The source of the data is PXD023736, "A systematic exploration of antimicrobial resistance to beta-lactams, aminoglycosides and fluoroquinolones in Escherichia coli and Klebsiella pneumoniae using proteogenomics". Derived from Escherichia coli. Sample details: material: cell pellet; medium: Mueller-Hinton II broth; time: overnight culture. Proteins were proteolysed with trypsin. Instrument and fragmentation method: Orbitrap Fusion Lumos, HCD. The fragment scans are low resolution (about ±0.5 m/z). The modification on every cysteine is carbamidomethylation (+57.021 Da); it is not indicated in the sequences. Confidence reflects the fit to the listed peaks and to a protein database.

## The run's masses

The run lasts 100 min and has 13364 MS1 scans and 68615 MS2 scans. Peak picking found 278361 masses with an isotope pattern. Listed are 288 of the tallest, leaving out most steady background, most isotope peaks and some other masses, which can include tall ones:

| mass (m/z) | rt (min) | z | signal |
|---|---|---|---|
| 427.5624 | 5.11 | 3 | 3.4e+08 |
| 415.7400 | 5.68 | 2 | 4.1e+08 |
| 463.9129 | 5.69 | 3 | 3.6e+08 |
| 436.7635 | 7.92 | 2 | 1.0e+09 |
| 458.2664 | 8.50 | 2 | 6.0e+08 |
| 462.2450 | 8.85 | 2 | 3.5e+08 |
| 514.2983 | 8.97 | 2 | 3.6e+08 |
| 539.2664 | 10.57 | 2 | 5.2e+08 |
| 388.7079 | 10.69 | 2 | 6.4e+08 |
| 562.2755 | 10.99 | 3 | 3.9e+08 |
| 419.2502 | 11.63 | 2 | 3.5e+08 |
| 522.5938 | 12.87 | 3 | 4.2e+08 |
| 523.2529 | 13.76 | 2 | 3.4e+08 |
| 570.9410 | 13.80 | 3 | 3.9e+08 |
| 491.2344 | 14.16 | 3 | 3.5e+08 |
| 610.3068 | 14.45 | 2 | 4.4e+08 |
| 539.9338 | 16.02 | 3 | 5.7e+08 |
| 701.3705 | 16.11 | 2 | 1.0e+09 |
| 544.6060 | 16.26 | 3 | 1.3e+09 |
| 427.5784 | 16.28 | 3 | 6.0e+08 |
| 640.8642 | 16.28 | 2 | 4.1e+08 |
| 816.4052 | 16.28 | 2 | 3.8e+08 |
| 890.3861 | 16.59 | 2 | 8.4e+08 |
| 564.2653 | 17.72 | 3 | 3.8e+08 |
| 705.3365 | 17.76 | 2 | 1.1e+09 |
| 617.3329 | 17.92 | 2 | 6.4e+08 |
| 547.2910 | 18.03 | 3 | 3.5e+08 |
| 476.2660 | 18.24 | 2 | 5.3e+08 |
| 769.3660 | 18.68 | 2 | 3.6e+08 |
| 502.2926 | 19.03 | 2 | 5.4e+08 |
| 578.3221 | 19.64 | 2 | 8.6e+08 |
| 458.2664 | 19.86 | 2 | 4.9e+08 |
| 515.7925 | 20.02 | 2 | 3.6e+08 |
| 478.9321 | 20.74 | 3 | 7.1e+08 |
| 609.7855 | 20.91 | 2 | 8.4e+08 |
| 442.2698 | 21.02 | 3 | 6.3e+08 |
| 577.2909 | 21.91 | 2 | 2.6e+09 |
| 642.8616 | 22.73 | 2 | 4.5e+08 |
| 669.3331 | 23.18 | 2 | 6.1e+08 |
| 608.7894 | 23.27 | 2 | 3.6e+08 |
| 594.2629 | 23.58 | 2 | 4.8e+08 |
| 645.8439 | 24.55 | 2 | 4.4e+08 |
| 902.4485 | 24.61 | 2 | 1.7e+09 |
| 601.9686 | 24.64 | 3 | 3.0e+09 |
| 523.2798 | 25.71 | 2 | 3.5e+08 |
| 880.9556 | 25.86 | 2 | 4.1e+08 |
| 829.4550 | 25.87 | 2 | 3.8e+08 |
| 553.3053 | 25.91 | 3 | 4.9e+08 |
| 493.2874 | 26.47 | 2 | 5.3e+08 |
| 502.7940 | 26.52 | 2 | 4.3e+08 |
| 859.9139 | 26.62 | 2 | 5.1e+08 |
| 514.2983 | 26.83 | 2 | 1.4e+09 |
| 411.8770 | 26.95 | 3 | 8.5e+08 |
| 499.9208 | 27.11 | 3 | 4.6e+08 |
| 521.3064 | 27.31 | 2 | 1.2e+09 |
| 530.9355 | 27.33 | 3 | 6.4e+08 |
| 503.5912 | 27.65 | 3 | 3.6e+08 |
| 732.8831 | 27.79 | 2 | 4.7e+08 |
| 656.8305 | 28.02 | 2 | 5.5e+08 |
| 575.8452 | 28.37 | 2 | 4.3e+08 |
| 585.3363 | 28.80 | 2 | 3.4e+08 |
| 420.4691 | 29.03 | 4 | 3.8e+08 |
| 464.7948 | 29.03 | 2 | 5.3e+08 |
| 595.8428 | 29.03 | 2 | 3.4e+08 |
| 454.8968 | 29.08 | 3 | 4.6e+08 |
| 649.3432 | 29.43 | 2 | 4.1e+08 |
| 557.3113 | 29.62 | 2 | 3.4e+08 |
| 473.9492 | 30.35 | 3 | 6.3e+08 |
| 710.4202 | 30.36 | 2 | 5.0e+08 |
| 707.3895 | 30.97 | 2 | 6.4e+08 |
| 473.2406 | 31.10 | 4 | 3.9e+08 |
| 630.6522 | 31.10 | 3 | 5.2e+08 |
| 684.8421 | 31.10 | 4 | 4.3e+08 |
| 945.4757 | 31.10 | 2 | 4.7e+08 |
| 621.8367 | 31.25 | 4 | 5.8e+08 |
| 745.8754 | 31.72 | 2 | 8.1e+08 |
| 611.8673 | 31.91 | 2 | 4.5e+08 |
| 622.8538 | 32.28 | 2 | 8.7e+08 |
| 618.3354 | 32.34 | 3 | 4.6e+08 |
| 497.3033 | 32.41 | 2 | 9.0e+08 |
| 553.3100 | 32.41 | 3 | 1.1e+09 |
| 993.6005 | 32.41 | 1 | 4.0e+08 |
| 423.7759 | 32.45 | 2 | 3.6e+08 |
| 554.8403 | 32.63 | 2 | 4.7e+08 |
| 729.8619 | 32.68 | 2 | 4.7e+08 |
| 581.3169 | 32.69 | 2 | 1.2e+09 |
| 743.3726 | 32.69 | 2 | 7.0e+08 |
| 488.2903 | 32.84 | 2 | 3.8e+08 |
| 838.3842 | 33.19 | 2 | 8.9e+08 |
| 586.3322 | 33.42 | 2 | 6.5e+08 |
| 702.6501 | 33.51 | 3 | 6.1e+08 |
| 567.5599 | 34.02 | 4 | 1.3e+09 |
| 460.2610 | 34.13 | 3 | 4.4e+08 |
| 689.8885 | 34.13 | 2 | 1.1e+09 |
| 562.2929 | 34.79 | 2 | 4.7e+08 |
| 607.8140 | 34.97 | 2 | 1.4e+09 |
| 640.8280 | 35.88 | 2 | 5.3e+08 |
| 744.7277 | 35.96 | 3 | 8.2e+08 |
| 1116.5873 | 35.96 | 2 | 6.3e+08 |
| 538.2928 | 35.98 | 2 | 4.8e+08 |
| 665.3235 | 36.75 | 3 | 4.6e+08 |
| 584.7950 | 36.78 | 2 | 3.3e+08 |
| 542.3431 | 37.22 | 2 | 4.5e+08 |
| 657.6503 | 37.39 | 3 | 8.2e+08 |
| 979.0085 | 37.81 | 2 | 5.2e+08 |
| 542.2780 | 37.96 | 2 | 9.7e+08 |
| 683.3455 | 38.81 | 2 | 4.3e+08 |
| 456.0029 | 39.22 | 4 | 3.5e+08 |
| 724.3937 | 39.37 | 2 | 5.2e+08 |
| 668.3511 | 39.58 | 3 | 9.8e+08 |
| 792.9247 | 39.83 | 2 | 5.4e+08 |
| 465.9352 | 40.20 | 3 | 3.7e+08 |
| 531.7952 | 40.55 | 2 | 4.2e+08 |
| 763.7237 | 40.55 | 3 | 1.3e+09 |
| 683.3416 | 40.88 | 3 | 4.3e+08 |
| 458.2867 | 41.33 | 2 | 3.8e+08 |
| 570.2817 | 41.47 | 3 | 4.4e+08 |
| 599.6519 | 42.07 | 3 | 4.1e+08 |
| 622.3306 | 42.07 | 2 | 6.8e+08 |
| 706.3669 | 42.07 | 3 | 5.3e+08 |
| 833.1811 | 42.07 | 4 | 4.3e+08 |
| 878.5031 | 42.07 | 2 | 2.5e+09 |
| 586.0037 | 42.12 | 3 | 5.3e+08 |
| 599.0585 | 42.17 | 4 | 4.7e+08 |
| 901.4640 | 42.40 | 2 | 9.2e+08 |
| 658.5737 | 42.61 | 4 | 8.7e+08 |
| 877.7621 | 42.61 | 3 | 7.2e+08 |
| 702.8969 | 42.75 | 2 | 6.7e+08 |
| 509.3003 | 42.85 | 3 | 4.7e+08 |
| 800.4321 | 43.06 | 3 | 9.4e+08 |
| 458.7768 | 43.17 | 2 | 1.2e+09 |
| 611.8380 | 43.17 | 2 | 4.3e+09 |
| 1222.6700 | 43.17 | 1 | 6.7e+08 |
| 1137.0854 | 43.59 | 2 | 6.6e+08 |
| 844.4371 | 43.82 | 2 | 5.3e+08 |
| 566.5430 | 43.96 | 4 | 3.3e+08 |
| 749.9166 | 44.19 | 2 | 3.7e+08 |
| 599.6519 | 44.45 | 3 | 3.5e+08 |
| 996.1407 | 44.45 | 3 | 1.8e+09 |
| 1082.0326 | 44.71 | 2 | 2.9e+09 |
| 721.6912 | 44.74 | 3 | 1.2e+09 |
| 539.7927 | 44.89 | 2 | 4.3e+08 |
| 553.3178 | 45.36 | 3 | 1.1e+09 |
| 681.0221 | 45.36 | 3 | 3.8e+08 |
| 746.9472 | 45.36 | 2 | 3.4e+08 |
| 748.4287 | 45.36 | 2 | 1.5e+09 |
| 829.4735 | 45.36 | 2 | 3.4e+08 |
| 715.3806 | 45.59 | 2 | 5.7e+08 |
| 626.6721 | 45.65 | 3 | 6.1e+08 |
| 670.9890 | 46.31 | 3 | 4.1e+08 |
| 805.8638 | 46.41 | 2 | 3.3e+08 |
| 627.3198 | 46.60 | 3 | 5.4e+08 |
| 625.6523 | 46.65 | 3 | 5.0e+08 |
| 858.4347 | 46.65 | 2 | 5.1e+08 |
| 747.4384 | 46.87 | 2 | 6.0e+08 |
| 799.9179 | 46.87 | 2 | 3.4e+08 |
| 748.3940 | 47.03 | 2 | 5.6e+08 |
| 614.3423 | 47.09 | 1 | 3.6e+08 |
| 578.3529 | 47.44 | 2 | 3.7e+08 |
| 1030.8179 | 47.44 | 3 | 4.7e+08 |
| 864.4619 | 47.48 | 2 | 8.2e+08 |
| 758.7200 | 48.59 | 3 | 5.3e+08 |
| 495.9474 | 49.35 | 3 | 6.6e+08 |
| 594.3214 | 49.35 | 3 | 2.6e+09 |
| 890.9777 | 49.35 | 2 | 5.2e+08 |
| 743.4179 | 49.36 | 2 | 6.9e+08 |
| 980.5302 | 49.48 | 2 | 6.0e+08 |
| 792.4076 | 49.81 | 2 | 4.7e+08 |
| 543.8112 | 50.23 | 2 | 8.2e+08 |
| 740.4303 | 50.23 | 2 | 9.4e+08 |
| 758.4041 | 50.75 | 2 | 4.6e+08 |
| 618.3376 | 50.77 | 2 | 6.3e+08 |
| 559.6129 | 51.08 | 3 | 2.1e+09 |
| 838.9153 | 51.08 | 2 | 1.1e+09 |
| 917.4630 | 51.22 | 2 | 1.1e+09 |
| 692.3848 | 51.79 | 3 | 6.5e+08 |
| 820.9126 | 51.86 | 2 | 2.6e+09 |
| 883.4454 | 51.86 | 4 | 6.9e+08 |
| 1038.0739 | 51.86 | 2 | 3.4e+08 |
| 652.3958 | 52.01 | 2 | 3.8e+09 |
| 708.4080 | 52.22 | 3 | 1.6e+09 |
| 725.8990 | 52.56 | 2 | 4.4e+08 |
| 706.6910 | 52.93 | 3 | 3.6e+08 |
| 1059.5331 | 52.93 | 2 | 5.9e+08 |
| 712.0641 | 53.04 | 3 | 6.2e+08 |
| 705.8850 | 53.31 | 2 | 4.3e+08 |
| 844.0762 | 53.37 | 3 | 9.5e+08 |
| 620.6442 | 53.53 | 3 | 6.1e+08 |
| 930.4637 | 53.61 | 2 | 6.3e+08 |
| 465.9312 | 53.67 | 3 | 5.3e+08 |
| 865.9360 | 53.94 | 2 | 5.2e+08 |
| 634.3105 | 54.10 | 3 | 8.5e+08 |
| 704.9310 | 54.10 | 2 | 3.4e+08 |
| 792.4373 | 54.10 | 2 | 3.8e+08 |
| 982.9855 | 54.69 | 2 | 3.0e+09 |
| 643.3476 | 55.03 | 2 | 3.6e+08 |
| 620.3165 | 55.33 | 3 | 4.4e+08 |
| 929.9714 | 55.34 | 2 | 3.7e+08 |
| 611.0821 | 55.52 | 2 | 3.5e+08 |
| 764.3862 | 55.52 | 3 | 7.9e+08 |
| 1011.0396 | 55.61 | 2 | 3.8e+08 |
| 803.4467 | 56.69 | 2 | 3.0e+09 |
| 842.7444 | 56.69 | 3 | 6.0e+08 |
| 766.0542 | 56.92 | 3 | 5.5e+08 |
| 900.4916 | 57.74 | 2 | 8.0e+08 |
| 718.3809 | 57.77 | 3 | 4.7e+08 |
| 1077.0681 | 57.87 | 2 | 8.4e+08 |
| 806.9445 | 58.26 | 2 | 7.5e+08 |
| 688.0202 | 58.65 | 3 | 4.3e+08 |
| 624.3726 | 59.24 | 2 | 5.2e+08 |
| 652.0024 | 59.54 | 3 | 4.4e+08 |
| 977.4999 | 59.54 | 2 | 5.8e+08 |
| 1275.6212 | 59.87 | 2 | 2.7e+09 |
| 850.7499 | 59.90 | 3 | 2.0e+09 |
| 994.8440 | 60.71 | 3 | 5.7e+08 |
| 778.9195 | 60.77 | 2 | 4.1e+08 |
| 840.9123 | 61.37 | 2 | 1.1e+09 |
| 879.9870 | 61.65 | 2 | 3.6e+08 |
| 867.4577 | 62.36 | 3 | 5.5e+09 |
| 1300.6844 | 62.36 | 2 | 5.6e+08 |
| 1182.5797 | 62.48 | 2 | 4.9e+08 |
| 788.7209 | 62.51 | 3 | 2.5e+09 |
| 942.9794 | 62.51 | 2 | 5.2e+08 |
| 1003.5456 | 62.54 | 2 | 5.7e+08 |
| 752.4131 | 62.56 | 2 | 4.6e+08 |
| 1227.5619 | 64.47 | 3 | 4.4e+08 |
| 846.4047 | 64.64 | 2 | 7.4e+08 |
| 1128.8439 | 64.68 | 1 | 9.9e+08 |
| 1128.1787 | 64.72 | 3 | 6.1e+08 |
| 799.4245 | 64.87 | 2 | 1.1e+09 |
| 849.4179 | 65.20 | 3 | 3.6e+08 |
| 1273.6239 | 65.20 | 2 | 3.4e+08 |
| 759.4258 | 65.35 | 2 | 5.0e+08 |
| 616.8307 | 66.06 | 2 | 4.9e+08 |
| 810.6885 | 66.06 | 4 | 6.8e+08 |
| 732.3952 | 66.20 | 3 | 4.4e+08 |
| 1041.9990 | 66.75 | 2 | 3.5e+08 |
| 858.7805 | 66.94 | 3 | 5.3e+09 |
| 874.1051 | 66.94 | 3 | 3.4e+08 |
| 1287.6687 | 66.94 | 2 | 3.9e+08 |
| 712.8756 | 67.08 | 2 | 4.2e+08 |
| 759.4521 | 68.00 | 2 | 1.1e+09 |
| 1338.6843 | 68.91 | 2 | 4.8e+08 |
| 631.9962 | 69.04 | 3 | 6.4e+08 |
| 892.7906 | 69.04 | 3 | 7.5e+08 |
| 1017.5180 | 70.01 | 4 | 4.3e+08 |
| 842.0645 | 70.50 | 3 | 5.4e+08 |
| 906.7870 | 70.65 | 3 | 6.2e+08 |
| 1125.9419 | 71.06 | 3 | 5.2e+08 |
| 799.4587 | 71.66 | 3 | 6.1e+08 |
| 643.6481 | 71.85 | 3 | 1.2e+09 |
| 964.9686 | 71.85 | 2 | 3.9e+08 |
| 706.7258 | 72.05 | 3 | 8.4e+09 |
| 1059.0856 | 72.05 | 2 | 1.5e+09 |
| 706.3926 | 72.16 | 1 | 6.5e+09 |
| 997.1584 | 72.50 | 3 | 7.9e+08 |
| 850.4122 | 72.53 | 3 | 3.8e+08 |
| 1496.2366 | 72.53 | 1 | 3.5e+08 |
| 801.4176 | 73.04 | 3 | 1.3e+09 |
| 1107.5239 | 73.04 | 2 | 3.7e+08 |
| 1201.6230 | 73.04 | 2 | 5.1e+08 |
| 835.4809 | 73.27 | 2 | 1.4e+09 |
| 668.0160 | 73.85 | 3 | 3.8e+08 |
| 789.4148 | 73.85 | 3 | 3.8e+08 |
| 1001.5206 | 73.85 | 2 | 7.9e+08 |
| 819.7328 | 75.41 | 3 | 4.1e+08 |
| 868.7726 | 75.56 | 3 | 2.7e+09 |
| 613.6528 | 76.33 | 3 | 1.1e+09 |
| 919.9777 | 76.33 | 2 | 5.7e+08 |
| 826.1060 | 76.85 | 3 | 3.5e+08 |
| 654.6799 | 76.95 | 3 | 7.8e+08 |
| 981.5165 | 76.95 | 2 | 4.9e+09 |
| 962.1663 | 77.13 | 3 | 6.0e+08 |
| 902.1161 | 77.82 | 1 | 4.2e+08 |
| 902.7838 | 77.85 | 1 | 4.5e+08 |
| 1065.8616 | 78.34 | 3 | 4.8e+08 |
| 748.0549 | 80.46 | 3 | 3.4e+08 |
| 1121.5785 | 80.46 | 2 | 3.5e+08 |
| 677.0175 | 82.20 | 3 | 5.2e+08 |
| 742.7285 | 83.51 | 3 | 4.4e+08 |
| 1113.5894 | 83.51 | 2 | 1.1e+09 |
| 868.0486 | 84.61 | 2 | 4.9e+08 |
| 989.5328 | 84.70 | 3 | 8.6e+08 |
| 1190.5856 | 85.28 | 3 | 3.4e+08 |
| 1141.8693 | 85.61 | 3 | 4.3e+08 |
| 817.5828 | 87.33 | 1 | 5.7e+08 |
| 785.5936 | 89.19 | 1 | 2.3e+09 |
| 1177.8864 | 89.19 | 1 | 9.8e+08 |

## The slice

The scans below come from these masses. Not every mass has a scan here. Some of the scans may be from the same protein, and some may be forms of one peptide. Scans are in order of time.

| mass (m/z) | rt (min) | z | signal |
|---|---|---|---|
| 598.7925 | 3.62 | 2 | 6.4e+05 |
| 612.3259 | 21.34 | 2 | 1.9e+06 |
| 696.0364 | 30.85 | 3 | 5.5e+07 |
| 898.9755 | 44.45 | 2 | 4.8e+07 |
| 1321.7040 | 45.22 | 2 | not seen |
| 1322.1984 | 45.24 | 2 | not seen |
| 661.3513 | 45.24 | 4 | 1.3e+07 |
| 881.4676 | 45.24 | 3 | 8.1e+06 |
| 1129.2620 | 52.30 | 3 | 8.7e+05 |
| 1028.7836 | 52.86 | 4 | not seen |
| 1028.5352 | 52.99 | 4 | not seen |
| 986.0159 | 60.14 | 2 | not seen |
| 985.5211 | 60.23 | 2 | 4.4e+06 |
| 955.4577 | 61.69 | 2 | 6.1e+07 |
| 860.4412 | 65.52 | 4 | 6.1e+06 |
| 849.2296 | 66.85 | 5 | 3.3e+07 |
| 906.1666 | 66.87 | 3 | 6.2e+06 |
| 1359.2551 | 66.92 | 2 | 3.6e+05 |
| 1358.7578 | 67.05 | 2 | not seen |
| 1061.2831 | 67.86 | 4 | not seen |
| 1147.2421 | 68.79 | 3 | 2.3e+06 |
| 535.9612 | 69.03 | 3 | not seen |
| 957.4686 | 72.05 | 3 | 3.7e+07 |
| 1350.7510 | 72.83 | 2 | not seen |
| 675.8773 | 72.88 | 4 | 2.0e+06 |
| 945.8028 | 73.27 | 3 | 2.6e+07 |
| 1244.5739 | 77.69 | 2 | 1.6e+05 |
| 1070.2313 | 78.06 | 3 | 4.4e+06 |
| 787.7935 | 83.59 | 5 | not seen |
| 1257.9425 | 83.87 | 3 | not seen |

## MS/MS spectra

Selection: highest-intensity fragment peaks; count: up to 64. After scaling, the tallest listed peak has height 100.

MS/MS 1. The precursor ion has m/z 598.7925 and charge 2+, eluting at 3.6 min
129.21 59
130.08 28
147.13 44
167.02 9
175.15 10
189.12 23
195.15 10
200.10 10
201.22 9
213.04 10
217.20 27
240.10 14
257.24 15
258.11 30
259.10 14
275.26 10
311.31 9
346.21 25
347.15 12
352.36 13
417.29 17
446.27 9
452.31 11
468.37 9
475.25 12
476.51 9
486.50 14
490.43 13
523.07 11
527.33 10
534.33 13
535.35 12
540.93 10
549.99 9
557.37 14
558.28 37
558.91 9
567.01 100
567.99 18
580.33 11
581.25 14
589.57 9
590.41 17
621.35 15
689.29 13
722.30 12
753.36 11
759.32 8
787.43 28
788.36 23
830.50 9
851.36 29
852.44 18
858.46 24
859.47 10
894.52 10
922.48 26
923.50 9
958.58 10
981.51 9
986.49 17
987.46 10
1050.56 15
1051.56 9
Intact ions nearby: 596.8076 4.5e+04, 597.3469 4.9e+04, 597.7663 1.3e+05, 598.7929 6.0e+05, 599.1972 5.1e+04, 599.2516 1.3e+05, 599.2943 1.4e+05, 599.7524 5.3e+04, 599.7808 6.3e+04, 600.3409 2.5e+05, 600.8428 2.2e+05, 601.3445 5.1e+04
Interpreted peaks:
129.21 → a1 or y1-H2O
147.13 → y1
558.28 → y5-H2O
851.36 → b7
922.48 → b8
346.21 → y3
852.44 → b7+i
621.35 → b5
257.24 → y2-H2O
1050.56 → b9
722.30 → b6
475.25 → y4
275.26 → y2
923.50 → b8+i
1051.56 → b9+i
Possible identities: {"RSM(ox)VMTEAQK": "95%"}

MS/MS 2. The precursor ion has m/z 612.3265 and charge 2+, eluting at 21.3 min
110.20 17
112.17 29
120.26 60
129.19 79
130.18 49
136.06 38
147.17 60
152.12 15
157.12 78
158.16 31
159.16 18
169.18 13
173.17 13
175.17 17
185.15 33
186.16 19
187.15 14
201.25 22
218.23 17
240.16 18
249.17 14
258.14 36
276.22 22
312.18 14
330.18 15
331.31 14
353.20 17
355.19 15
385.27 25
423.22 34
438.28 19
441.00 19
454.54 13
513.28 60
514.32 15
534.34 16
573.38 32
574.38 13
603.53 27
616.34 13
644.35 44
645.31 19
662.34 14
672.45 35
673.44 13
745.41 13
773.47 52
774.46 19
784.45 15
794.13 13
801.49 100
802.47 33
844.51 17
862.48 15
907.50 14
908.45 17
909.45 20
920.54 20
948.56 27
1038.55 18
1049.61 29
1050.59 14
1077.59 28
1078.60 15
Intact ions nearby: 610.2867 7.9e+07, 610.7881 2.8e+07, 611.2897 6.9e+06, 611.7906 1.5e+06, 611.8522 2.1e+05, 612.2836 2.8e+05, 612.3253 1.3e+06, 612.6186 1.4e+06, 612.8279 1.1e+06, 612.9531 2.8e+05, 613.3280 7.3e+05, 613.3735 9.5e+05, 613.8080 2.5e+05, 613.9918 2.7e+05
Interpreted peaks:
801.49 → b7
129.19 → a1
120.26 → imm. F
147.17 → y1
672.45 → b6
423.22 → y3
802.47 → b7+i
573.38 → b5
1049.61 → y9-H2O or a9
1077.59 → b9
603.53 → prec-H2O^2
948.56 → b8
276.22 → y2
920.54 → a8
534.34 → y4-H2O or y9^2
784.45 → b7-NH3
355.19 → b3
1078.60 → b9+i
673.44 → b6+i
574.38 → b5+i
Possible identities: {"RVVSMVEFEK": "99%"}

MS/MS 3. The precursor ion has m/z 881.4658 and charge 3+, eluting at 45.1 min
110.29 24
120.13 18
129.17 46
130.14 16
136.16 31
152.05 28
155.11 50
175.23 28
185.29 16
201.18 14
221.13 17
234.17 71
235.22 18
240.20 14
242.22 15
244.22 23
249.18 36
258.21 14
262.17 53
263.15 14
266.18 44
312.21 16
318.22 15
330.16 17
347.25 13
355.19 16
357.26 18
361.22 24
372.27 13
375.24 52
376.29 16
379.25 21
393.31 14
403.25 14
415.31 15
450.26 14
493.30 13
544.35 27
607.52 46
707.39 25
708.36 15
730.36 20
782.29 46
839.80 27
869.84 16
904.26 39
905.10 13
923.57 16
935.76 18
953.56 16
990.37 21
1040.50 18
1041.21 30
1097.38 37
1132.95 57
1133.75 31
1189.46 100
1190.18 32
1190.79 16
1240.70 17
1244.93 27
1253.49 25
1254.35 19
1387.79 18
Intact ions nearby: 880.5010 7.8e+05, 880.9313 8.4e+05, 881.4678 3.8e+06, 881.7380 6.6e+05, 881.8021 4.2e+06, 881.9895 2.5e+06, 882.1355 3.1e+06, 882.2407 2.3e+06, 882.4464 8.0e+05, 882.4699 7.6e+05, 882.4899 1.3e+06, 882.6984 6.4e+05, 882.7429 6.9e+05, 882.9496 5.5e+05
Interpreted peaks:
1189.46 → y20^2
1132.95 → y19^2
782.29 → y12^2
266.18 → b2
904.26 → y14^2
1097.38 → y18^2
249.18 → b2-NH3
175.23 → y1
839.80 → y13^2
1253.49 → y21^2
361.22 → b3-H2O or b7^2
990.37 → y16^2
379.25 → b3
730.36 → b13-H2O^2
1040.50 → y17^2
923.57 → y7
953.56 → b16^2
201.18 → y3^2
450.26 → b4
Possible identities: {"HQLALTGDEDRLQLEWHQALLR": "99%"}

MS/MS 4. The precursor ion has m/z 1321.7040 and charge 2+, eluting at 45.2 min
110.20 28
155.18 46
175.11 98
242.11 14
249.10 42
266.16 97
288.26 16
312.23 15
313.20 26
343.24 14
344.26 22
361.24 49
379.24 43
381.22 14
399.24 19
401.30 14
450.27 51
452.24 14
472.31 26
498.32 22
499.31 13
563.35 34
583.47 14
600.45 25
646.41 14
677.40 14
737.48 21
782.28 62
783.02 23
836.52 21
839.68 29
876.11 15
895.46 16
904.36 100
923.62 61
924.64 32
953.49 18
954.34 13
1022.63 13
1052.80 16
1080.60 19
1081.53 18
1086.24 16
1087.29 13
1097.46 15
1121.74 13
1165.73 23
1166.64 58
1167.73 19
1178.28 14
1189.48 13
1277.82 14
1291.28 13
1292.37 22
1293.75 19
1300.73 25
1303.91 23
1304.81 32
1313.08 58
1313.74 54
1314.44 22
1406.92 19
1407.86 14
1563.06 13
Same neutral mass as scan 3, in a different charge state and at about the same time. The peaks in common include scan 3's b2, b3, b4, y1, y7, y12^2, y13^2 and y14^2.
Interpreted peaks:
904.36 → y14^2
175.11 → y1
266.16 → b2
782.28 → y12^2
923.62 → y7
1313.08 → prec-H2O^2
450.27 → b4
361.24 → b3-H2O
379.24 → b3
249.10 → b2-NH3
563.35 → b5
924.64 → y7+i
839.68 → y13^2
472.31 → y4
600.45 → y5
1165.73 → y9
836.52 → b8
737.48 → y6
1293.75 → y10
1080.60 → b10
1406.92 → y11
1086.24 → b18^2
288.26 → y2
1178.28 → b20^2
401.30 → y3
646.41 → b6-H2O
583.47 → y5-NH3
1407.86 → y11+i
1121.74 → b19^2
1563.06 → y12
Possible identities: {"HQLALTGDEDRLQLEWHQALLR": "90%"}

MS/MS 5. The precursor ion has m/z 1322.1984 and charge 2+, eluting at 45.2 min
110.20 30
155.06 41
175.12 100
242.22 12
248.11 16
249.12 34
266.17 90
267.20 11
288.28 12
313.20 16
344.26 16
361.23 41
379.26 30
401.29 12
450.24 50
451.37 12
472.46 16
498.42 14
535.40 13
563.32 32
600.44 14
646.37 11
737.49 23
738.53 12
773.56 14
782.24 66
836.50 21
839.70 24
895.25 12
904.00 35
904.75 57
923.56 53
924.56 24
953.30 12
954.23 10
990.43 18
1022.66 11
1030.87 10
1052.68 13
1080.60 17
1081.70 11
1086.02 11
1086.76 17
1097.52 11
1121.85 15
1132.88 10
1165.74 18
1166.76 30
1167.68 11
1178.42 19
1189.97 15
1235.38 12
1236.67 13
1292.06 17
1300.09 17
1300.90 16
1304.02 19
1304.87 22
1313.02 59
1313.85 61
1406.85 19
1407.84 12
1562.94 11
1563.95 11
Interpreted peaks:
175.12 → y1
266.17 → b2
782.24 → y12^2
1313.02 → prec-H2O^2
904.75 → y14^2
923.56 → y7
450.24 → b4
361.23 → b3-H2O
249.12 → b2-NH3
563.32 → b5
379.26 → b3
924.56 → y7+i
737.49 → y6
836.50 → b8
1165.74 → y9
1086.76 → b18^2
1080.60 → b10
248.11 → b2-H2O
472.46 → y4
600.44 → y5
1052.68 → y8
1236.67 → b11
535.40 → a5
1235.38 → b21^2
401.29 → y3
738.53 → y6+i
451.37 → b4+i
1407.84 → y11
288.28 → y2
1081.70 → b10+i
1097.52 → y18^2
646.37 → b6-H2O
1563.95 → y12
1022.66 → b17^2
Possible identities: {"HQLALTGDEDRLELEWHQALLR": "70%", "HQLALTGDEDRLQLEWHQALLR via the M+1 peak": "20%"}

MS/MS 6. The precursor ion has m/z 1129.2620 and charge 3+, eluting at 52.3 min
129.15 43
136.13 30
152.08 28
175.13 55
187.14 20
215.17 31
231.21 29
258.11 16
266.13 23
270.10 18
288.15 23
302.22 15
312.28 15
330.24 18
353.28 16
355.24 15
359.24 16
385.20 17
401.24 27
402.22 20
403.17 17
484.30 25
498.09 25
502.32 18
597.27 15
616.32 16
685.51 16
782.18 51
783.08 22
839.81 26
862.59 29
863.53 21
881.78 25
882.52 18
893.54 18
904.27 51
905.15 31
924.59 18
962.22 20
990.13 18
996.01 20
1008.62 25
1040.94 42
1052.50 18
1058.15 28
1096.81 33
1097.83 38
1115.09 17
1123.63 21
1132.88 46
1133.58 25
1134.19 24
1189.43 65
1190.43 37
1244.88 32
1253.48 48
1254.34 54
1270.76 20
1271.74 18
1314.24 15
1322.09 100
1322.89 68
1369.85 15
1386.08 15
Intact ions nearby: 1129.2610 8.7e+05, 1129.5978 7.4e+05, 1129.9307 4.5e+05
Interpreted peaks:
1322.09 → y22^2
1189.43 → y20^2
175.13 → y1
904.27 → y14^2
1253.48 → y21^2
1132.88 → y19^2
1040.94 → y17^2
1097.83 → y18^2
215.17 → b2
862.59 → b8-H2O
1058.15 → y27^3
401.24 → y3 or b4
1008.62 → b9
484.30 → b5-H2O
288.15 → y2
1123.63 → prec-H2O^3
996.01 → b26^3 or y25^3
187.14 → a2
962.22 → y15^2
924.59 → y23^3
1052.50 → y8
502.32 → b5
258.11 → a3
597.27 → b6-H2O or b11^2
1386.08 → y23^2
Possible identities: {"VDADTLKHQLALTGDEDRLELEWHQALLR": "85%"}

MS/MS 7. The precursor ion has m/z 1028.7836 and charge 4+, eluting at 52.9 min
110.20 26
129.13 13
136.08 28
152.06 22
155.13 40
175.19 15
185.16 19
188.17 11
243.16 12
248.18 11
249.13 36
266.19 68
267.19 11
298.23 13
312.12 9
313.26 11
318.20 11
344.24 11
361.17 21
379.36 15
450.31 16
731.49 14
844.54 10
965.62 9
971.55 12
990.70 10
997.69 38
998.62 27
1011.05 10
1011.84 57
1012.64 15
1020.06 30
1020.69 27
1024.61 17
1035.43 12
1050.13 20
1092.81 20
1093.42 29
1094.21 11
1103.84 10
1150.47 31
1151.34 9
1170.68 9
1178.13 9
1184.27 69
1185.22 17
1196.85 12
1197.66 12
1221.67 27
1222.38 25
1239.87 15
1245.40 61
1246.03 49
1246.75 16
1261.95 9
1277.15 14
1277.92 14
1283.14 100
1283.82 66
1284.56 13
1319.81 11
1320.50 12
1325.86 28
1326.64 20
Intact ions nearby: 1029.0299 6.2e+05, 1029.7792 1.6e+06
Interpreted peaks:
1283.14 → y35^3
1184.27 → y32^3
266.19 → b2
1245.40 → y34^3
1011.84 → y27^3
249.13 → b2-NH3
1150.47 → y31^3
1325.86 → y36^3
361.17 → b3-H2O or b7^2
1050.13 → y28^3
1024.61 → prec-H2O^4
450.31 → b4
379.36 → b3
175.19 → y1
731.49 → y8
1284.56 → b35^3 or y13-NH3
1035.43 → y20^2
1196.85 → y22^2
248.18 → b2-H2O
844.54 → y9
1103.84 → y21^2
1170.68 → y12
965.62 → b9
Possible identities: {"HQLALTGDEDRLELEWHQALLRGEMPQTIGGGIGQSR": "55%", "HQLALTGDEDRLQLEWHQALLRGEMPQTIGGGIGQSR via the M+1 peak": "30%"}

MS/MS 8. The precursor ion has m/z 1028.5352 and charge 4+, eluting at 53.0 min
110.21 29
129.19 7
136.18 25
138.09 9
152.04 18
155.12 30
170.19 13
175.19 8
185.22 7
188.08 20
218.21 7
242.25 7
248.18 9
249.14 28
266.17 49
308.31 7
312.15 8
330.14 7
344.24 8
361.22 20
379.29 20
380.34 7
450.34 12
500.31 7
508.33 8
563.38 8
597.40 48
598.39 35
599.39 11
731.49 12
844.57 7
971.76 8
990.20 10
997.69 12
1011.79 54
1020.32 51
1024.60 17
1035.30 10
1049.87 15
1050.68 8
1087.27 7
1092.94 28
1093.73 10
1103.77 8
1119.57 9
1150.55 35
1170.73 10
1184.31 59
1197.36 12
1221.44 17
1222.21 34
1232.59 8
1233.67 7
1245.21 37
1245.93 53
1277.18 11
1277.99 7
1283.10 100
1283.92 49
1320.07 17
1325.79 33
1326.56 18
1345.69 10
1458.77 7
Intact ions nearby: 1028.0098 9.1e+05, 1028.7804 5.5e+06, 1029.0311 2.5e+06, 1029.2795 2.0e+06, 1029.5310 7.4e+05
Compared with scan 4, the neutral mass is about 1468.72 Da heavier. Shared peaks include scan 4's b2, b3, b4, b5 and y1.
Interpreted peaks:
1283.10 → y35^3
266.17 → b2
1245.21 → y34^3
1325.79 → y36^3
110.21 → imm. H
1092.94 → y29^3
249.14 → b2-NH3
379.29 → b3
361.22 → b3-H2O or b7^2
1221.44 → y33^3
1049.87 → y28^3
731.49 → y8
450.34 → b4
1035.30 → y20^2
1170.73 → y12
248.18 → b2-H2O
175.19 → y1
1103.77 → y21^2
563.38 → b5
844.57 → y9
380.34 → b3+i
Possible identities: {"HQLALTGDEDRLQLEWHQALLRGEMPQTIGGGIGQSR": "90%"}

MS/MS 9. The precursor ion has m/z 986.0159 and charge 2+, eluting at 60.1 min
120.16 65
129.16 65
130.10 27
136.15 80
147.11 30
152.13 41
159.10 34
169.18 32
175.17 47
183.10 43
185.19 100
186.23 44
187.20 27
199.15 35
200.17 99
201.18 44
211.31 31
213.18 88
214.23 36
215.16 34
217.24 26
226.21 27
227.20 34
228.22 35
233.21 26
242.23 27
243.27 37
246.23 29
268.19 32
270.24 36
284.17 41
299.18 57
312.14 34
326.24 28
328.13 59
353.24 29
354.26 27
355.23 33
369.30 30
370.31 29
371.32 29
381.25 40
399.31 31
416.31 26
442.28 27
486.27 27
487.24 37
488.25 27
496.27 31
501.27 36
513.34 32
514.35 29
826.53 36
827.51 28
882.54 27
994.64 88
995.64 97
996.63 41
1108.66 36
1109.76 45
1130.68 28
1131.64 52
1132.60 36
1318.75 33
Interpreted peaks:
200.17 → b2
994.64 → y10
120.16 → imm. F
299.18 → b3
175.17 → y1
1109.76 → y11
183.10 → b2-NH3
487.24 → y5
826.53 → y8
416.31 → y4
Possible identities: {"AQVFTDSLN(deam)PAPLEALAGR": "65%", "AQVFTDSLNPAPLEALAGR via the M+1 peak": "15%"}

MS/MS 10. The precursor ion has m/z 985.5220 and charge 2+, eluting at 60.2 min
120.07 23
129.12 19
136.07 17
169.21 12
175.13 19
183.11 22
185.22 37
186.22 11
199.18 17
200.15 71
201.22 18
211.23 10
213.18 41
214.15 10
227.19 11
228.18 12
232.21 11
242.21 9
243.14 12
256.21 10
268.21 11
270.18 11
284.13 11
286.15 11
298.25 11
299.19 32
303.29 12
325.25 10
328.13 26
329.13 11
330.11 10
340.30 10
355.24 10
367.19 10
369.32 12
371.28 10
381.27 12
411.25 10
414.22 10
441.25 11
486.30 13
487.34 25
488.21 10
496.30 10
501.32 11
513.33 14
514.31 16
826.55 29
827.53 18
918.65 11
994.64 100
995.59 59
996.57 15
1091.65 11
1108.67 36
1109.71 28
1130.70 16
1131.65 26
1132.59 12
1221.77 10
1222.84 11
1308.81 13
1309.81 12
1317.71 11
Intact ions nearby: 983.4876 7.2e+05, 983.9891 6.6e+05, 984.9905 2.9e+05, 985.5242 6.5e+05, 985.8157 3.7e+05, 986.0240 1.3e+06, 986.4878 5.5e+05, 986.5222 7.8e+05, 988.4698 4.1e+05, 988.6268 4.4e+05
Interpreted peaks:
994.64 → y10
200.15 → b2
995.59 → y10+i
1108.67 → y11
299.19 → b3
826.55 → y8
1109.71 → y11+i
487.34 → y5
120.07 → imm. F
183.11 → b2-NH3
175.13 → y1
827.53 → y8+i
1308.81 → y13
303.29 → y3
1309.81 → y13+i
286.15 → y3-NH3
232.21 → y2
1091.65 → y11-NH3
1221.77 → y12
488.21 → y5+i
Possible identities: {"AQVFTDSLNPAPLEALAGR": "99%"}

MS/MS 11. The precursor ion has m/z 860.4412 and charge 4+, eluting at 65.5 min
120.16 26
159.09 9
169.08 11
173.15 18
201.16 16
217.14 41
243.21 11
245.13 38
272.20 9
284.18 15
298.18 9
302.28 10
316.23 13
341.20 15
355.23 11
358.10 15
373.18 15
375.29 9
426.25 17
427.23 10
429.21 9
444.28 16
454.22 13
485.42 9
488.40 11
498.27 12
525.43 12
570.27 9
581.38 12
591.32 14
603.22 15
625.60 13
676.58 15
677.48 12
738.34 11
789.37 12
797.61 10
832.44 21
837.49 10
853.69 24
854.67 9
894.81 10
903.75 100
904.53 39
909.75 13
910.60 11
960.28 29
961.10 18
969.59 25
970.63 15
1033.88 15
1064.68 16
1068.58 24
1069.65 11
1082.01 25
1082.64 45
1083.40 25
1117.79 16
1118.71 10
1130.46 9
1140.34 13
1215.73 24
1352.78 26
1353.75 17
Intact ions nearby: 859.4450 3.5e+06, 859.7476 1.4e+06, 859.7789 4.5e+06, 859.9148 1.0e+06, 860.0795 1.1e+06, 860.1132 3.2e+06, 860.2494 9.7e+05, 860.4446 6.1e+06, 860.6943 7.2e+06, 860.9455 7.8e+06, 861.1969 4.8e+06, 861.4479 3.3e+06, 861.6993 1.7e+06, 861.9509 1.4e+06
Interpreted peaks:
903.75 → y15^2
245.13 → y2-NH3 or y4^2
960.28 → y16^2
1352.78 → y11
120.16 → imm. F
1082.01 → y18^2
969.59 → y8
1215.73 → y10
1068.58 → y9
832.44 → y7
173.15 → b2
426.25 → b5-H2O
1353.75 → y11+i
1117.79 → y19^2
444.28 → b5
970.63 → y8+i
373.18 → b4
1033.88 → y17^2
284.18 → b3-H2O
488.40 → y4
355.23 → b4-H2O
1069.65 → y9+i
302.28 → b3
797.61 → y13^2
375.29 → y3
485.42 → y8^2
Possible identities: {"ATEAAVSEEFGLAPFLPDQIHFVHSQELLSR": "99%"}

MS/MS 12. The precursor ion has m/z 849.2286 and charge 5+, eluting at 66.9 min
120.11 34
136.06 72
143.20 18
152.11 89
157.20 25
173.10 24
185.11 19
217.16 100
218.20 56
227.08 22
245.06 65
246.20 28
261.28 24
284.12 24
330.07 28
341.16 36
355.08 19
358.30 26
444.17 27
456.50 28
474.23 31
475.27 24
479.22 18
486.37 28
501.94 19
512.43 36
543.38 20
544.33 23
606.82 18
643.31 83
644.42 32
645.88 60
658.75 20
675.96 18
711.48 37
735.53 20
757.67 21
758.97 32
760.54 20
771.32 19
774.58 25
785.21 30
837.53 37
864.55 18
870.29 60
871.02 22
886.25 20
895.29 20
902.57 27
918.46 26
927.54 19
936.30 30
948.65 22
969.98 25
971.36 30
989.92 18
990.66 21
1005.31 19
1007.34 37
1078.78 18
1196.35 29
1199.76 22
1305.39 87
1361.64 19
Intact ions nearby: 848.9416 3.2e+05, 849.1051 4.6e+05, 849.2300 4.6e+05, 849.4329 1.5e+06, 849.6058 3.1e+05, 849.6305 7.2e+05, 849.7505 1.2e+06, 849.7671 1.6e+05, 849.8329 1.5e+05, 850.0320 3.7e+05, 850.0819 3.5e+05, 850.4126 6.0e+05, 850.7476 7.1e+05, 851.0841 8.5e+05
Interpreted peaks:
1305.39 → y22^2
136.06 → imm. Y
645.88 → y11^2
870.29 → b24^3 or b9-H2O
120.11 → imm. F
444.17 → b5
774.58 → y13^2
173.10 → b2
284.12 → b3-H2O
544.33 → y5-NH3
543.38 → b6
355.08 → b4-H2O
1361.64 → y23^2
Possible identities: {"ATEAAVSEEFGLAPFLPDQ(deam)IHFVHSQELLSRYPDLDAK": "15%", "ATEAAVSEEFGLAPFLPDQIHFVHSQ(deam)ELLSRYPDLDAK": "15%"}

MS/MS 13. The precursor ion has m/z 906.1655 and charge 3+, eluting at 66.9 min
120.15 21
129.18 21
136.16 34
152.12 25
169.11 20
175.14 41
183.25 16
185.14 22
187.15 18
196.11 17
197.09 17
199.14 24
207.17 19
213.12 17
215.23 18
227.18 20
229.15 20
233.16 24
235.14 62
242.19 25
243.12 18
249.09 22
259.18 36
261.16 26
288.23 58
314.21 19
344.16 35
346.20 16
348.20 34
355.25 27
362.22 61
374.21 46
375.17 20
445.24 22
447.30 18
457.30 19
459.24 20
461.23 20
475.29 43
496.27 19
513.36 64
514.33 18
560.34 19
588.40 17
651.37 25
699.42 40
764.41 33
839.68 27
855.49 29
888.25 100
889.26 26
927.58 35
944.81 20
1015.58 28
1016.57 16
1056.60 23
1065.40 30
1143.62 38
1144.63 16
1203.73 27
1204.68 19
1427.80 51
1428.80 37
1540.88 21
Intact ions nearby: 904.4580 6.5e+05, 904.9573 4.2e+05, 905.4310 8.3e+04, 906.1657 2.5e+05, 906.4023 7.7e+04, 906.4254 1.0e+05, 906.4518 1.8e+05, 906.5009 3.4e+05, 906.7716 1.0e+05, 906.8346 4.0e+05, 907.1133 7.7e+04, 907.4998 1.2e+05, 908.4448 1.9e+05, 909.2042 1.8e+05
Interpreted peaks:
888.25 → y16^2
513.36 → y5
362.22 → b3
1427.80 → y13
475.29 → b4
175.14 → y1
699.42 → y6
1143.62 → y10
1428.80 → y13+i
344.16 → b3-H2O
1065.40 → y19^2
855.49 → y8
1015.58 → y9
839.68 → y15^2
1540.88 → y14
944.81 → y17^2
457.30 → b4-H2O
496.27 → y5-NH3
560.34 → a5 or y15^3
215.23 → b2
187.15 → a2
514.33 → y5+i
447.30 → a4
197.09 → b2-H2O
588.40 → b5
1144.63 → y10+i
1016.57 → y9+i
Possible identities: {"LTM(ox)LLLQLPHIGQVQCGVWPAAVR": "99%"}

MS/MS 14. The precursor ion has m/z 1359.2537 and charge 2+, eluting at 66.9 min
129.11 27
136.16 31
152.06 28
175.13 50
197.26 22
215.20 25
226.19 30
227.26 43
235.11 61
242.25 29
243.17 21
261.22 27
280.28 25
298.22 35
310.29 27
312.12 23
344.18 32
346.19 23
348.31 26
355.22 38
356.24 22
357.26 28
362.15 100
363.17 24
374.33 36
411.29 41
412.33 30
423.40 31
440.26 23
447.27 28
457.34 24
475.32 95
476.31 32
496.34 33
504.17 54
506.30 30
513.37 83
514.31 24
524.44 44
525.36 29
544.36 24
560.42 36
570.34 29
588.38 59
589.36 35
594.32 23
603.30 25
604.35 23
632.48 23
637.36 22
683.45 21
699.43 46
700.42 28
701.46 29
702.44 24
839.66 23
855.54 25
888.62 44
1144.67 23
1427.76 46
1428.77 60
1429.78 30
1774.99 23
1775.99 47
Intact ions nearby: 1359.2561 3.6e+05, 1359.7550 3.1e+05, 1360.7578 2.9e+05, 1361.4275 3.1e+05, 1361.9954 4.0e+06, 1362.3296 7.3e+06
Interpreted peaks:
362.15 → b3
475.32 → b4
513.37 → y5
1428.77 → y13
588.38 → b5
175.13 → y1
1775.99 → y16
699.43 → y6
888.62 → y16^2
560.42 → a5
496.34 → y5-NH3
344.18 → b3-H2O
476.31 → b4+i
1429.78 → y13+i
701.46 → b6
570.34 → b5-H2O
447.27 → a4
215.20 → b2
855.54 → y8
457.34 → b4-H2O
363.17 → b3+i
514.31 → y5+i
1144.67 → y10
197.26 → b2-H2O
683.45 → b6-H2O
Possible identities: {"LTM(ox)LLLQLPHIGQVQ(deam)CGVWPAAVR": "45%", "LTM(ox)LLLQLPHIGQVQCGVWPAAVR via the M+1 peak": "40%", "LTM(ox)LLLQLPHIGQ(deam)VQCGVWPAAVR": "5%"}

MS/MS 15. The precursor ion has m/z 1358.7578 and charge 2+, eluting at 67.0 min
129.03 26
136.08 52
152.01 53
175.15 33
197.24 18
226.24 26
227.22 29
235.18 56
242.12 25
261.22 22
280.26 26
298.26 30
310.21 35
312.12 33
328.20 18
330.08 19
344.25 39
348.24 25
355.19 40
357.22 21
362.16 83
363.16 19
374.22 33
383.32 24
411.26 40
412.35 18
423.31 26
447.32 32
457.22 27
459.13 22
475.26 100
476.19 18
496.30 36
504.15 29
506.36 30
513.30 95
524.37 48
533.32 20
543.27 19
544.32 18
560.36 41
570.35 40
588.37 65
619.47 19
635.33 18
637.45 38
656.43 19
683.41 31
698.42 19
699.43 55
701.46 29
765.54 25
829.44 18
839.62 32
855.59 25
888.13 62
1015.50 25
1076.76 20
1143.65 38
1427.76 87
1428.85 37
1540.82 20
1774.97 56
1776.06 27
The same neutral mass as scan 13, in a different charge state and at about the same time. The peaks in common include that scan's y6, y8, y9, y10, y13, y14, y15^2 and y16^2.
Interpreted peaks:
475.26 → b4
513.30 → y5
1427.76 → y13
362.16 → b3
588.37 → b5
888.13 → y16^2
1774.97 → y16
699.43 → y6
560.36 → a5
570.35 → b5-H2O
344.25 → b3-H2O
1143.65 → y10
1428.85 → y13+i
496.30 → y5-NH3
175.15 → y1
839.62 → y15^2
447.32 → a4
683.41 → b6-H2O
701.46 → b6
1776.06 → y16+i
457.22 → b4-H2O
855.59 → y8
1015.50 → y9
1540.82 → y14
363.16 → b3+i
829.44 → b7
476.19 → b4+i
197.24 → b2-H2O
328.20 → y3-NH3
Possible identities: {"LTM(ox)LLLQLPHIGQVQCGVWPAAVR": "90%"}

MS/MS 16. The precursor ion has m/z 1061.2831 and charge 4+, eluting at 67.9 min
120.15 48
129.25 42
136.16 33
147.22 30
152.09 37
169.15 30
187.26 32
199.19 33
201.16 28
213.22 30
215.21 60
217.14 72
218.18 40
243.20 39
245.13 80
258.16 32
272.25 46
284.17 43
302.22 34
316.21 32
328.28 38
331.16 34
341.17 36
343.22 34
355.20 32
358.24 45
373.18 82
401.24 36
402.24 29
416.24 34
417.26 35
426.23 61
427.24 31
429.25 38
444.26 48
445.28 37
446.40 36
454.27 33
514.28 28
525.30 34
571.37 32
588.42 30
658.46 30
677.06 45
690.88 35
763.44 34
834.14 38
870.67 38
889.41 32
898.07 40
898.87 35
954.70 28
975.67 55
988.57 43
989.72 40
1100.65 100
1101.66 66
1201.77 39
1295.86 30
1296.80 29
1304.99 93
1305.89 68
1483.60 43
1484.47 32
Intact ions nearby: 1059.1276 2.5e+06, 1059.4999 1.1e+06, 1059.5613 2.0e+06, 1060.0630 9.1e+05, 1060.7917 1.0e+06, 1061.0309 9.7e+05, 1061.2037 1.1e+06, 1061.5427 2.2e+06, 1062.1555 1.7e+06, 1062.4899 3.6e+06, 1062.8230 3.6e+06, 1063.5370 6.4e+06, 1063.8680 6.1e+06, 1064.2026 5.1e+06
Interpreted peaks:
1304.99 → y22^2
373.18 → b4
120.15 → imm. F
444.26 → b5
1483.60 → y25^2
302.22 → b3
136.16 → imm. Y
658.46 → y6
147.22 → y1
201.16 → y2-NH3
Possible identities: {"ATEAAVSEEFGLAPFLPDQIHFVHSQELLSRYPDLDAK via the M+1 peak": "25%", "ATEAAVSEEFGLAPFLPDQ(deam)IHFVHSQELLSRYPDLDAK": "20%", "ATEAAVSEEFGLAPFLPDQIHFVHSQ(deam)ELLSRYPDLDAK": "20%", "ATEAAVSEEFGLAPFLPDQIHFVHSQELLSR(cit)YPDLDAK": "15%"}

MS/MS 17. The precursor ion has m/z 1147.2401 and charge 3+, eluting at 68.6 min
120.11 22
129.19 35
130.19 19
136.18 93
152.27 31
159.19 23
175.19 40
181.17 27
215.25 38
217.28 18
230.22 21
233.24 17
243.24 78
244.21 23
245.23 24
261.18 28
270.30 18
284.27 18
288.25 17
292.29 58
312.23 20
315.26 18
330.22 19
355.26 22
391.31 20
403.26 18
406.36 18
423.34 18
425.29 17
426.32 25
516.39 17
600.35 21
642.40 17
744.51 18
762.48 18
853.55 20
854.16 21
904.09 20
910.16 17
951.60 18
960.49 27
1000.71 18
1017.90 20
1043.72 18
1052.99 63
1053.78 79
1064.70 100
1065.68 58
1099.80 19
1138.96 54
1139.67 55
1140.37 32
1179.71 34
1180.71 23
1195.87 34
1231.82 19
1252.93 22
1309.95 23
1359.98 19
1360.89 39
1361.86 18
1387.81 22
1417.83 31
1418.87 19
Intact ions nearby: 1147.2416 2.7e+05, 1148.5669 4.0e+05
Interpreted peaks: no ion series assigned
Possible identities: no confident match

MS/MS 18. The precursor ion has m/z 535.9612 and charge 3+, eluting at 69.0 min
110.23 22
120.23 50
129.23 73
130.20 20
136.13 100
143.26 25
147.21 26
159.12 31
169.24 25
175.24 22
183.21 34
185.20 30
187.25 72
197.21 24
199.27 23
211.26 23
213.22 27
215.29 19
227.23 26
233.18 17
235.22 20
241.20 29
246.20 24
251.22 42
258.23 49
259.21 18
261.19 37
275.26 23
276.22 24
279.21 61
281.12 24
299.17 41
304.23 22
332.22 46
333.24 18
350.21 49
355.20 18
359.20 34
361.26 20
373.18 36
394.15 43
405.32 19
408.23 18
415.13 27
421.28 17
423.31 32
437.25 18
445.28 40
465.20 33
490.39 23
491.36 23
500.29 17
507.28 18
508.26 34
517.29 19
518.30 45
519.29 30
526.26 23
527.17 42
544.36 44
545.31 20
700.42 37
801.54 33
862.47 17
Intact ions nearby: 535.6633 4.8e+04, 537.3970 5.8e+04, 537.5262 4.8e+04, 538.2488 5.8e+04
Interpreted peaks:
332.22 → y4
544.36 → y6
445.28 → y5
700.42 → y8
261.19 → y3
359.20 → b3
508.26 → y11^2
801.54 → y9
147.21 → y1
246.20 → b2
490.39 → b4
545.31 → y6+i
Possible identities: {"MNLMTTITGVVLAGGK": "99%"}

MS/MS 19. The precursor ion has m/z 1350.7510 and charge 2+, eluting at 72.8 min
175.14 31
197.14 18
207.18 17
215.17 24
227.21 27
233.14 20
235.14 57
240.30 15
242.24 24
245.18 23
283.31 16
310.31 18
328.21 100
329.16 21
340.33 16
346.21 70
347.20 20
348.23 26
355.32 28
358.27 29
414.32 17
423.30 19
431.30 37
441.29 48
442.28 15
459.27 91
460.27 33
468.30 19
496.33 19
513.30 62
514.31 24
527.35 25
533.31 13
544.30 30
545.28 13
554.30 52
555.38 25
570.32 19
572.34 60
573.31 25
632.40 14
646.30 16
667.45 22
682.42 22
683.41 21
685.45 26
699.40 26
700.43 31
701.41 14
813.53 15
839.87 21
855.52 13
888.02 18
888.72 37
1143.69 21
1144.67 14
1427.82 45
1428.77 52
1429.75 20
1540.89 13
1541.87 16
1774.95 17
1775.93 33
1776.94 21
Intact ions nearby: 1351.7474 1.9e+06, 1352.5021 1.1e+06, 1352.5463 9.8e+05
Against scan 13, this peptide measures about 15.99 Da lighter. The peaks in common include scan 13's b2, y1, y5, y6, y8, y13 and y16^2. Shifted by that mass: that scan's b3 to 346.21, b4 to 459.27, b5 to 572.34.
Interpreted peaks:
328.21 → b3-H2O
459.27 → b4
346.21 → b3
513.30 → y5
572.34 → b5
554.30 → b5-H2O
441.29 → b4-H2O
1427.82 → y13
431.30 → a4
460.27 → b4+i
175.14 → y1
544.30 → a5
685.45 → b6
699.40 → y6
573.31 → b5+i
555.38 → b5-H2O+i
215.17 → b2
514.31 → y5+i
682.42 → y6-NH3
667.45 → b6-H2O
1143.69 → b10-NH3 or y10
496.33 → y5-NH3
888.02 → y16^2
197.14 → b2-H2O
1774.95 → y16
813.53 → b7
442.28 → b4-H2O+i
855.52 → y8
1540.89 → y14 or b14-NH3
Possible identities: {"LTMLLLQLPHIGQVQCGVWPAAVR": "99%"}

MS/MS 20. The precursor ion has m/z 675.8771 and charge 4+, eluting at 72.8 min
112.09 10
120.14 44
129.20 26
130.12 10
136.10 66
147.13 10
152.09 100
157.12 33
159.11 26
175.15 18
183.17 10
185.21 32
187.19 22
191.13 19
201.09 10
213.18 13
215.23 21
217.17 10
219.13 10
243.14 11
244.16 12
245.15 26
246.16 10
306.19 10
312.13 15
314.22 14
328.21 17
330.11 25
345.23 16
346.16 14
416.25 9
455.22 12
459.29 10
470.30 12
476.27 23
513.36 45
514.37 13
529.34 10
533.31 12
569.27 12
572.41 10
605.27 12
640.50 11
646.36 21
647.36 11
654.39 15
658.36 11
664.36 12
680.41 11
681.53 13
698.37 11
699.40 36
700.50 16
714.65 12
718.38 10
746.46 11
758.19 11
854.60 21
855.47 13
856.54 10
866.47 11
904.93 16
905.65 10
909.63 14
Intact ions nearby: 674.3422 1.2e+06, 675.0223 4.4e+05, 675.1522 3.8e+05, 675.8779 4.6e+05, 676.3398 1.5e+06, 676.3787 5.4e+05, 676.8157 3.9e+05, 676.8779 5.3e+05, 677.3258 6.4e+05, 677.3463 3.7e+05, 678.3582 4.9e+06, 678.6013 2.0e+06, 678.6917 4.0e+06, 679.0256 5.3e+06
Same neutral mass as scan 19, at another charge and at about the same time. The peaks in common include scan 19's b2, b4, y1, y5, y6 and y8.
Interpreted peaks:
513.36 → y5
699.40 → y6
157.12 → y1-H2O
159.11 → imm. W
187.19 → a2
215.23 → b2
175.15 → y1
328.21 → b3-H2O or y3-NH3
345.23 → y3
700.50 → y6+i
514.37 → y5+i
855.47 → y8
714.65 → y13^2
572.41 → b5 or y10^2
459.29 → b4
416.25 → y4
Possible identities: {"LTMLLLQLPHIGQVQCGVWPAAVR": "90%"}

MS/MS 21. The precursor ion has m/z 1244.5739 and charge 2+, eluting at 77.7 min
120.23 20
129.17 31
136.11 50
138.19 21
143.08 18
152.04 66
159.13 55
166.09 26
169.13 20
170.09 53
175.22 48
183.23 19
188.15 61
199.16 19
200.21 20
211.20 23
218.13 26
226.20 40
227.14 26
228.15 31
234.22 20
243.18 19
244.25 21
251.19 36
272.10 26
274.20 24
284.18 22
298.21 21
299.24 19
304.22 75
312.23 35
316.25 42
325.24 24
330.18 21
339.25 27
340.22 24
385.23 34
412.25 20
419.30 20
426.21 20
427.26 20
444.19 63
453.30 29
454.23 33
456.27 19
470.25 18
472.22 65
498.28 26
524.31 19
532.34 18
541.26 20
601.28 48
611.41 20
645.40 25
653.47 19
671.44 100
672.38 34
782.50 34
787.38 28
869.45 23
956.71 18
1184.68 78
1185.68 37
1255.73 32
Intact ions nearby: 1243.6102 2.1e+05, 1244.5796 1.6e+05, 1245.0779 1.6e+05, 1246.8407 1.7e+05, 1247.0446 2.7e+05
Interpreted peaks:
1184.68 → y10
304.22 → y2
472.22 → b4
159.13 → imm. W
175.22 → y1
601.28 → b5
1185.68 → y10+i
782.50 → y6
454.23 → b4-H2O
1255.73 → y11
787.38 → b6
645.40 → y5
869.45 → y7
120.23 → imm. F
419.30 → y3
199.16 → b2
532.34 → y4
Possible identities: {"(pyro)-QSSWEWNFGQAPAFSHLLDER": "99%"}

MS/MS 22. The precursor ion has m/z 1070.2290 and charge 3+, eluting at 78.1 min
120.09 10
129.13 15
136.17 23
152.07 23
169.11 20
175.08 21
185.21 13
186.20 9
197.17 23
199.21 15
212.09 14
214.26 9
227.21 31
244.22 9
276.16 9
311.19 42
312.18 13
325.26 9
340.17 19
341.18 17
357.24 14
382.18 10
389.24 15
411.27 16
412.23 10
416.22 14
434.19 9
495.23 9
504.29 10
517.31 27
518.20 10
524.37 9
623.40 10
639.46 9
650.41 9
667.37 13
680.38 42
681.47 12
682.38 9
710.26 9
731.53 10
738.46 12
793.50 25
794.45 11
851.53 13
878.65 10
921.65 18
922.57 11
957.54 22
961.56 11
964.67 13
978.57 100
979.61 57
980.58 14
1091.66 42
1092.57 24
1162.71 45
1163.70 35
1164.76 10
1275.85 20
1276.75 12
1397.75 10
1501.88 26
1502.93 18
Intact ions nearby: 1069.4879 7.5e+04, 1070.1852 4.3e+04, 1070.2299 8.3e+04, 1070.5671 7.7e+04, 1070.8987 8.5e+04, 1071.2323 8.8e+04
Interpreted peaks:
978.57 → y9
979.61 → y9+i
1162.71 → y11
1091.66 → y10
680.38 → y6
1163.70 → y11+i
517.31 → y5
1501.88 → y14
793.50 → y7
1092.57 → y10+i
136.17 → imm. Y
175.08 → y1
1275.85 → y12
921.65 → y8
1502.93 → y14+i
389.24 → y3
357.24 → b3
851.53 → b7
667.37 → b5
964.67 → b8
1276.75 → y12+i
738.46 → b6
681.47 → y6+i
961.56 → y9-NH3
794.45 → y7+i
922.57 → y8+i
1397.75 → b12
120.09 → imm. F
504.29 → b4
518.20 → y5+i
650.41 → b5-NH3
Possible identities: {"LDKFYALLDCGTPVNPELALGQIYGATLR": "99%"}

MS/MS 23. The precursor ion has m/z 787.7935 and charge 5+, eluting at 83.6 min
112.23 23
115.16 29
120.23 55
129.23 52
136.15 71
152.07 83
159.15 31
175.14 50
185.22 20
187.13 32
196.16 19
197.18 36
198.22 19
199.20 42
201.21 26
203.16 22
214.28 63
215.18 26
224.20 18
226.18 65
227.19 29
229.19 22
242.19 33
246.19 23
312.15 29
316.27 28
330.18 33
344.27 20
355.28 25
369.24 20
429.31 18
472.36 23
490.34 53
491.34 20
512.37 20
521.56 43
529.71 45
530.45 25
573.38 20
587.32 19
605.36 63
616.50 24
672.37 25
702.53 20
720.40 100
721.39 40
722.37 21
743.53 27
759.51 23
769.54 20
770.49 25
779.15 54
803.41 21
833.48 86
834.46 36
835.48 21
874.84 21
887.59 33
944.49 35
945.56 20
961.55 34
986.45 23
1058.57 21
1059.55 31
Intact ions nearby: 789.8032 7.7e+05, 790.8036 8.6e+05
Interpreted peaks:
720.40 → y6
833.48 → y7
136.15 → imm. Y
605.36 → y5
214.28 → a2
490.34 → y4
175.14 → y1
721.39 → y6+i
834.46 → y7+i
961.55 → y8
242.19 → b2
770.49 → y20^3
355.28 → b3
472.36 → y4-H2O
246.19 → y2
229.19 → y2-NH3
1058.57 → y9
491.34 → y4+i
587.32 → y5-H2O
224.20 → b2-H2O
Possible identities: {"QLLTDNMDILHAMKDALMKYETIDAPQIDDLMAR via the M+2 peak": "85%"}

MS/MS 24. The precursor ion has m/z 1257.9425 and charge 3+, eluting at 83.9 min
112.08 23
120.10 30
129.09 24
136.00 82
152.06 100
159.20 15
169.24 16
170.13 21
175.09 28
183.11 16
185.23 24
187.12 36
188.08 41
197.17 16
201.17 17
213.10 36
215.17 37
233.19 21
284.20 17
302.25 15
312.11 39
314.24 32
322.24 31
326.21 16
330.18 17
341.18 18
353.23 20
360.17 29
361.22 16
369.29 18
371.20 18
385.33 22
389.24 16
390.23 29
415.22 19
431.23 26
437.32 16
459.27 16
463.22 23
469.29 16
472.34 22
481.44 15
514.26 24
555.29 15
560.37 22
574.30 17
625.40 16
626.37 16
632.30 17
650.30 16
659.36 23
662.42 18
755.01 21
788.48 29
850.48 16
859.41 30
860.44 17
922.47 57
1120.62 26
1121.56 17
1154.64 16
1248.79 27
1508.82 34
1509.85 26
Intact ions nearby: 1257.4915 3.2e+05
Interpreted peaks:
136.00 → imm. Y
187.12 → b2
1508.82 → y14
120.10 → imm. F
859.41 → y8
390.23 → y3
788.48 → y7
175.09 → y1
1248.79 → y12
1509.85 → y14+i
1120.62 → y10
659.36 → y6
472.34 → y4-NH3
560.37 → y5
755.01 → y14^2
1121.56 → y10+i
632.30 → b7-H2O
860.44 → y8+i
650.30 → b7
159.20 → a2
Possible identities: {"GETGTGFGSLVGTGSYITPDFAFPYGANFAEVAVNTR via the M+1 peak": "90%"}

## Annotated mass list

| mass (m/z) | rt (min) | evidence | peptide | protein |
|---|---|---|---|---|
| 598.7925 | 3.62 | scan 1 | RSM(ox)VMTEAQK | ftsH |
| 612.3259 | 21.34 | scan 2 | RVVSMVEFEK | ftsH |
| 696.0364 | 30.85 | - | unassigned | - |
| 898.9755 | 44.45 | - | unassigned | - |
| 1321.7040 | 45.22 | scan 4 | HQLALTGDEDRLQLEWHQALLR | asnA |
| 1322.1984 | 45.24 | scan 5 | HQLALTGDEDRLELEWHQALLR (uncertain) | asnA (or a close relative), if the peptide is right |
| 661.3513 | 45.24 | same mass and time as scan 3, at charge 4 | HQLALTGDEDRLQLEWHQALLR | asnA |
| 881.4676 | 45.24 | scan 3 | HQLALTGDEDRLQLEWHQALLR | asnA |
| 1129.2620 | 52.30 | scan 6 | VDADTLKHQLALTGDEDRLELEWHQALLR | asnA (or a close relative) |
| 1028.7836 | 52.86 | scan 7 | HQLALTGDEDRLELEWHQALLRGEMPQTIGGGIGQSR (uncertain) | - |
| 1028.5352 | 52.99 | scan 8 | HQLALTGDEDRLQLEWHQALLRGEMPQTIGGGIGQSR | asnA |
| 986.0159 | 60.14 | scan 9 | AQVFTDSLN(deam)PAPLEALAGR (uncertain) | lplA, if the peptide is right |
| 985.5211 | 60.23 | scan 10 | AQVFTDSLNPAPLEALAGR | lplA |
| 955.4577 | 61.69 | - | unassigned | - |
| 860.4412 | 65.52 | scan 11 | ATEAAVSEEFGLAPFLPDQIHFVHSQELLSR | asnA |
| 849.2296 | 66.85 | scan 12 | ATEAAVSEEFGLAPFLPDQ(deam)IHFVHSQELLSRYPDLDAK (only a guess) | asnA, if the peptide is right |
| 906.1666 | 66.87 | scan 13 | LTM(ox)LLLQLPHIGQVQCGVWPAAVR | asnA |
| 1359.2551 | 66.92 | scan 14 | LTM(ox)LLLQLPHIGQVQ(deam)CGVWPAAVR (uncertain) | asnA |
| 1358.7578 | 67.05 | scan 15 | LTM(ox)LLLQLPHIGQVQCGVWPAAVR | asnA |
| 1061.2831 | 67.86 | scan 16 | ATEAAVSEEFGLAPFLPDQIHFVHSQELLSRYPDLDAK via the M+1 peak (only a guess) | asnA, if the peptide is right |
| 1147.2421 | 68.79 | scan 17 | unassigned | - |
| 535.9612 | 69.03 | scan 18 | MNLMTTITGVVLAGGK | mobA |
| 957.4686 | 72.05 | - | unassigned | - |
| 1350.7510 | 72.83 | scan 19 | LTMLLLQLPHIGQVQCGVWPAAVR | asnA |
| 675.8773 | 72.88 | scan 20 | LTMLLLQLPHIGQVQCGVWPAAVR | asnA |
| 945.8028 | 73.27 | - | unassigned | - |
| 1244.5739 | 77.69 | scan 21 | (pyro)-QSSWEWNFGQAPAFSHLLDER | lplA |
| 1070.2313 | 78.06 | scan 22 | LDKFYALLDCGTPVNPELALGQIYGATLR | xdhD |
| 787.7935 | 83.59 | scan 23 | QLLTDNMDILHAMKDALMKYETIDAPQIDDLMAR via the M+2 peak | ftsH |
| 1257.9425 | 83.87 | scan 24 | GETGTGFGSLVGTGSYITPDFAFPYGANFAEVAVNTR via the M+1 peak | xdhD |

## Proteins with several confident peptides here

- Scans 1, 2 and 23: 3 peptides of ATP-dependent zinc metalloprotease FtsH (ftsH, P0AAI3). These scans cover residues 378-387, 399-408 and 562-595 of its 644 residues.
- Scans 3, 4, 6, 8, 11, 13, 14, 15, 19 and 20: 5 peptides of Aspartate--ammonia ligase (asnA, P63624). These scans cover residues 146-176 and 256-323 of its 330 residues. 1 of the peptides could also come from a close relative. Scans 5, 12 and 16 may belong here too.
- Scans 10 and 21: 2 peptides of Lipoate-protein ligase A (lplA, P60776). These scans cover residues 239-259 and 279-297 of its 338 residues. Scan 9 may belong here too.
- Scans 22 and 24: 2 peptides of Probable hypoxanthine oxidase XdhD (xdhD, Q8XD64). These scans cover residues 788-824 and 830-858 of its 956 residues.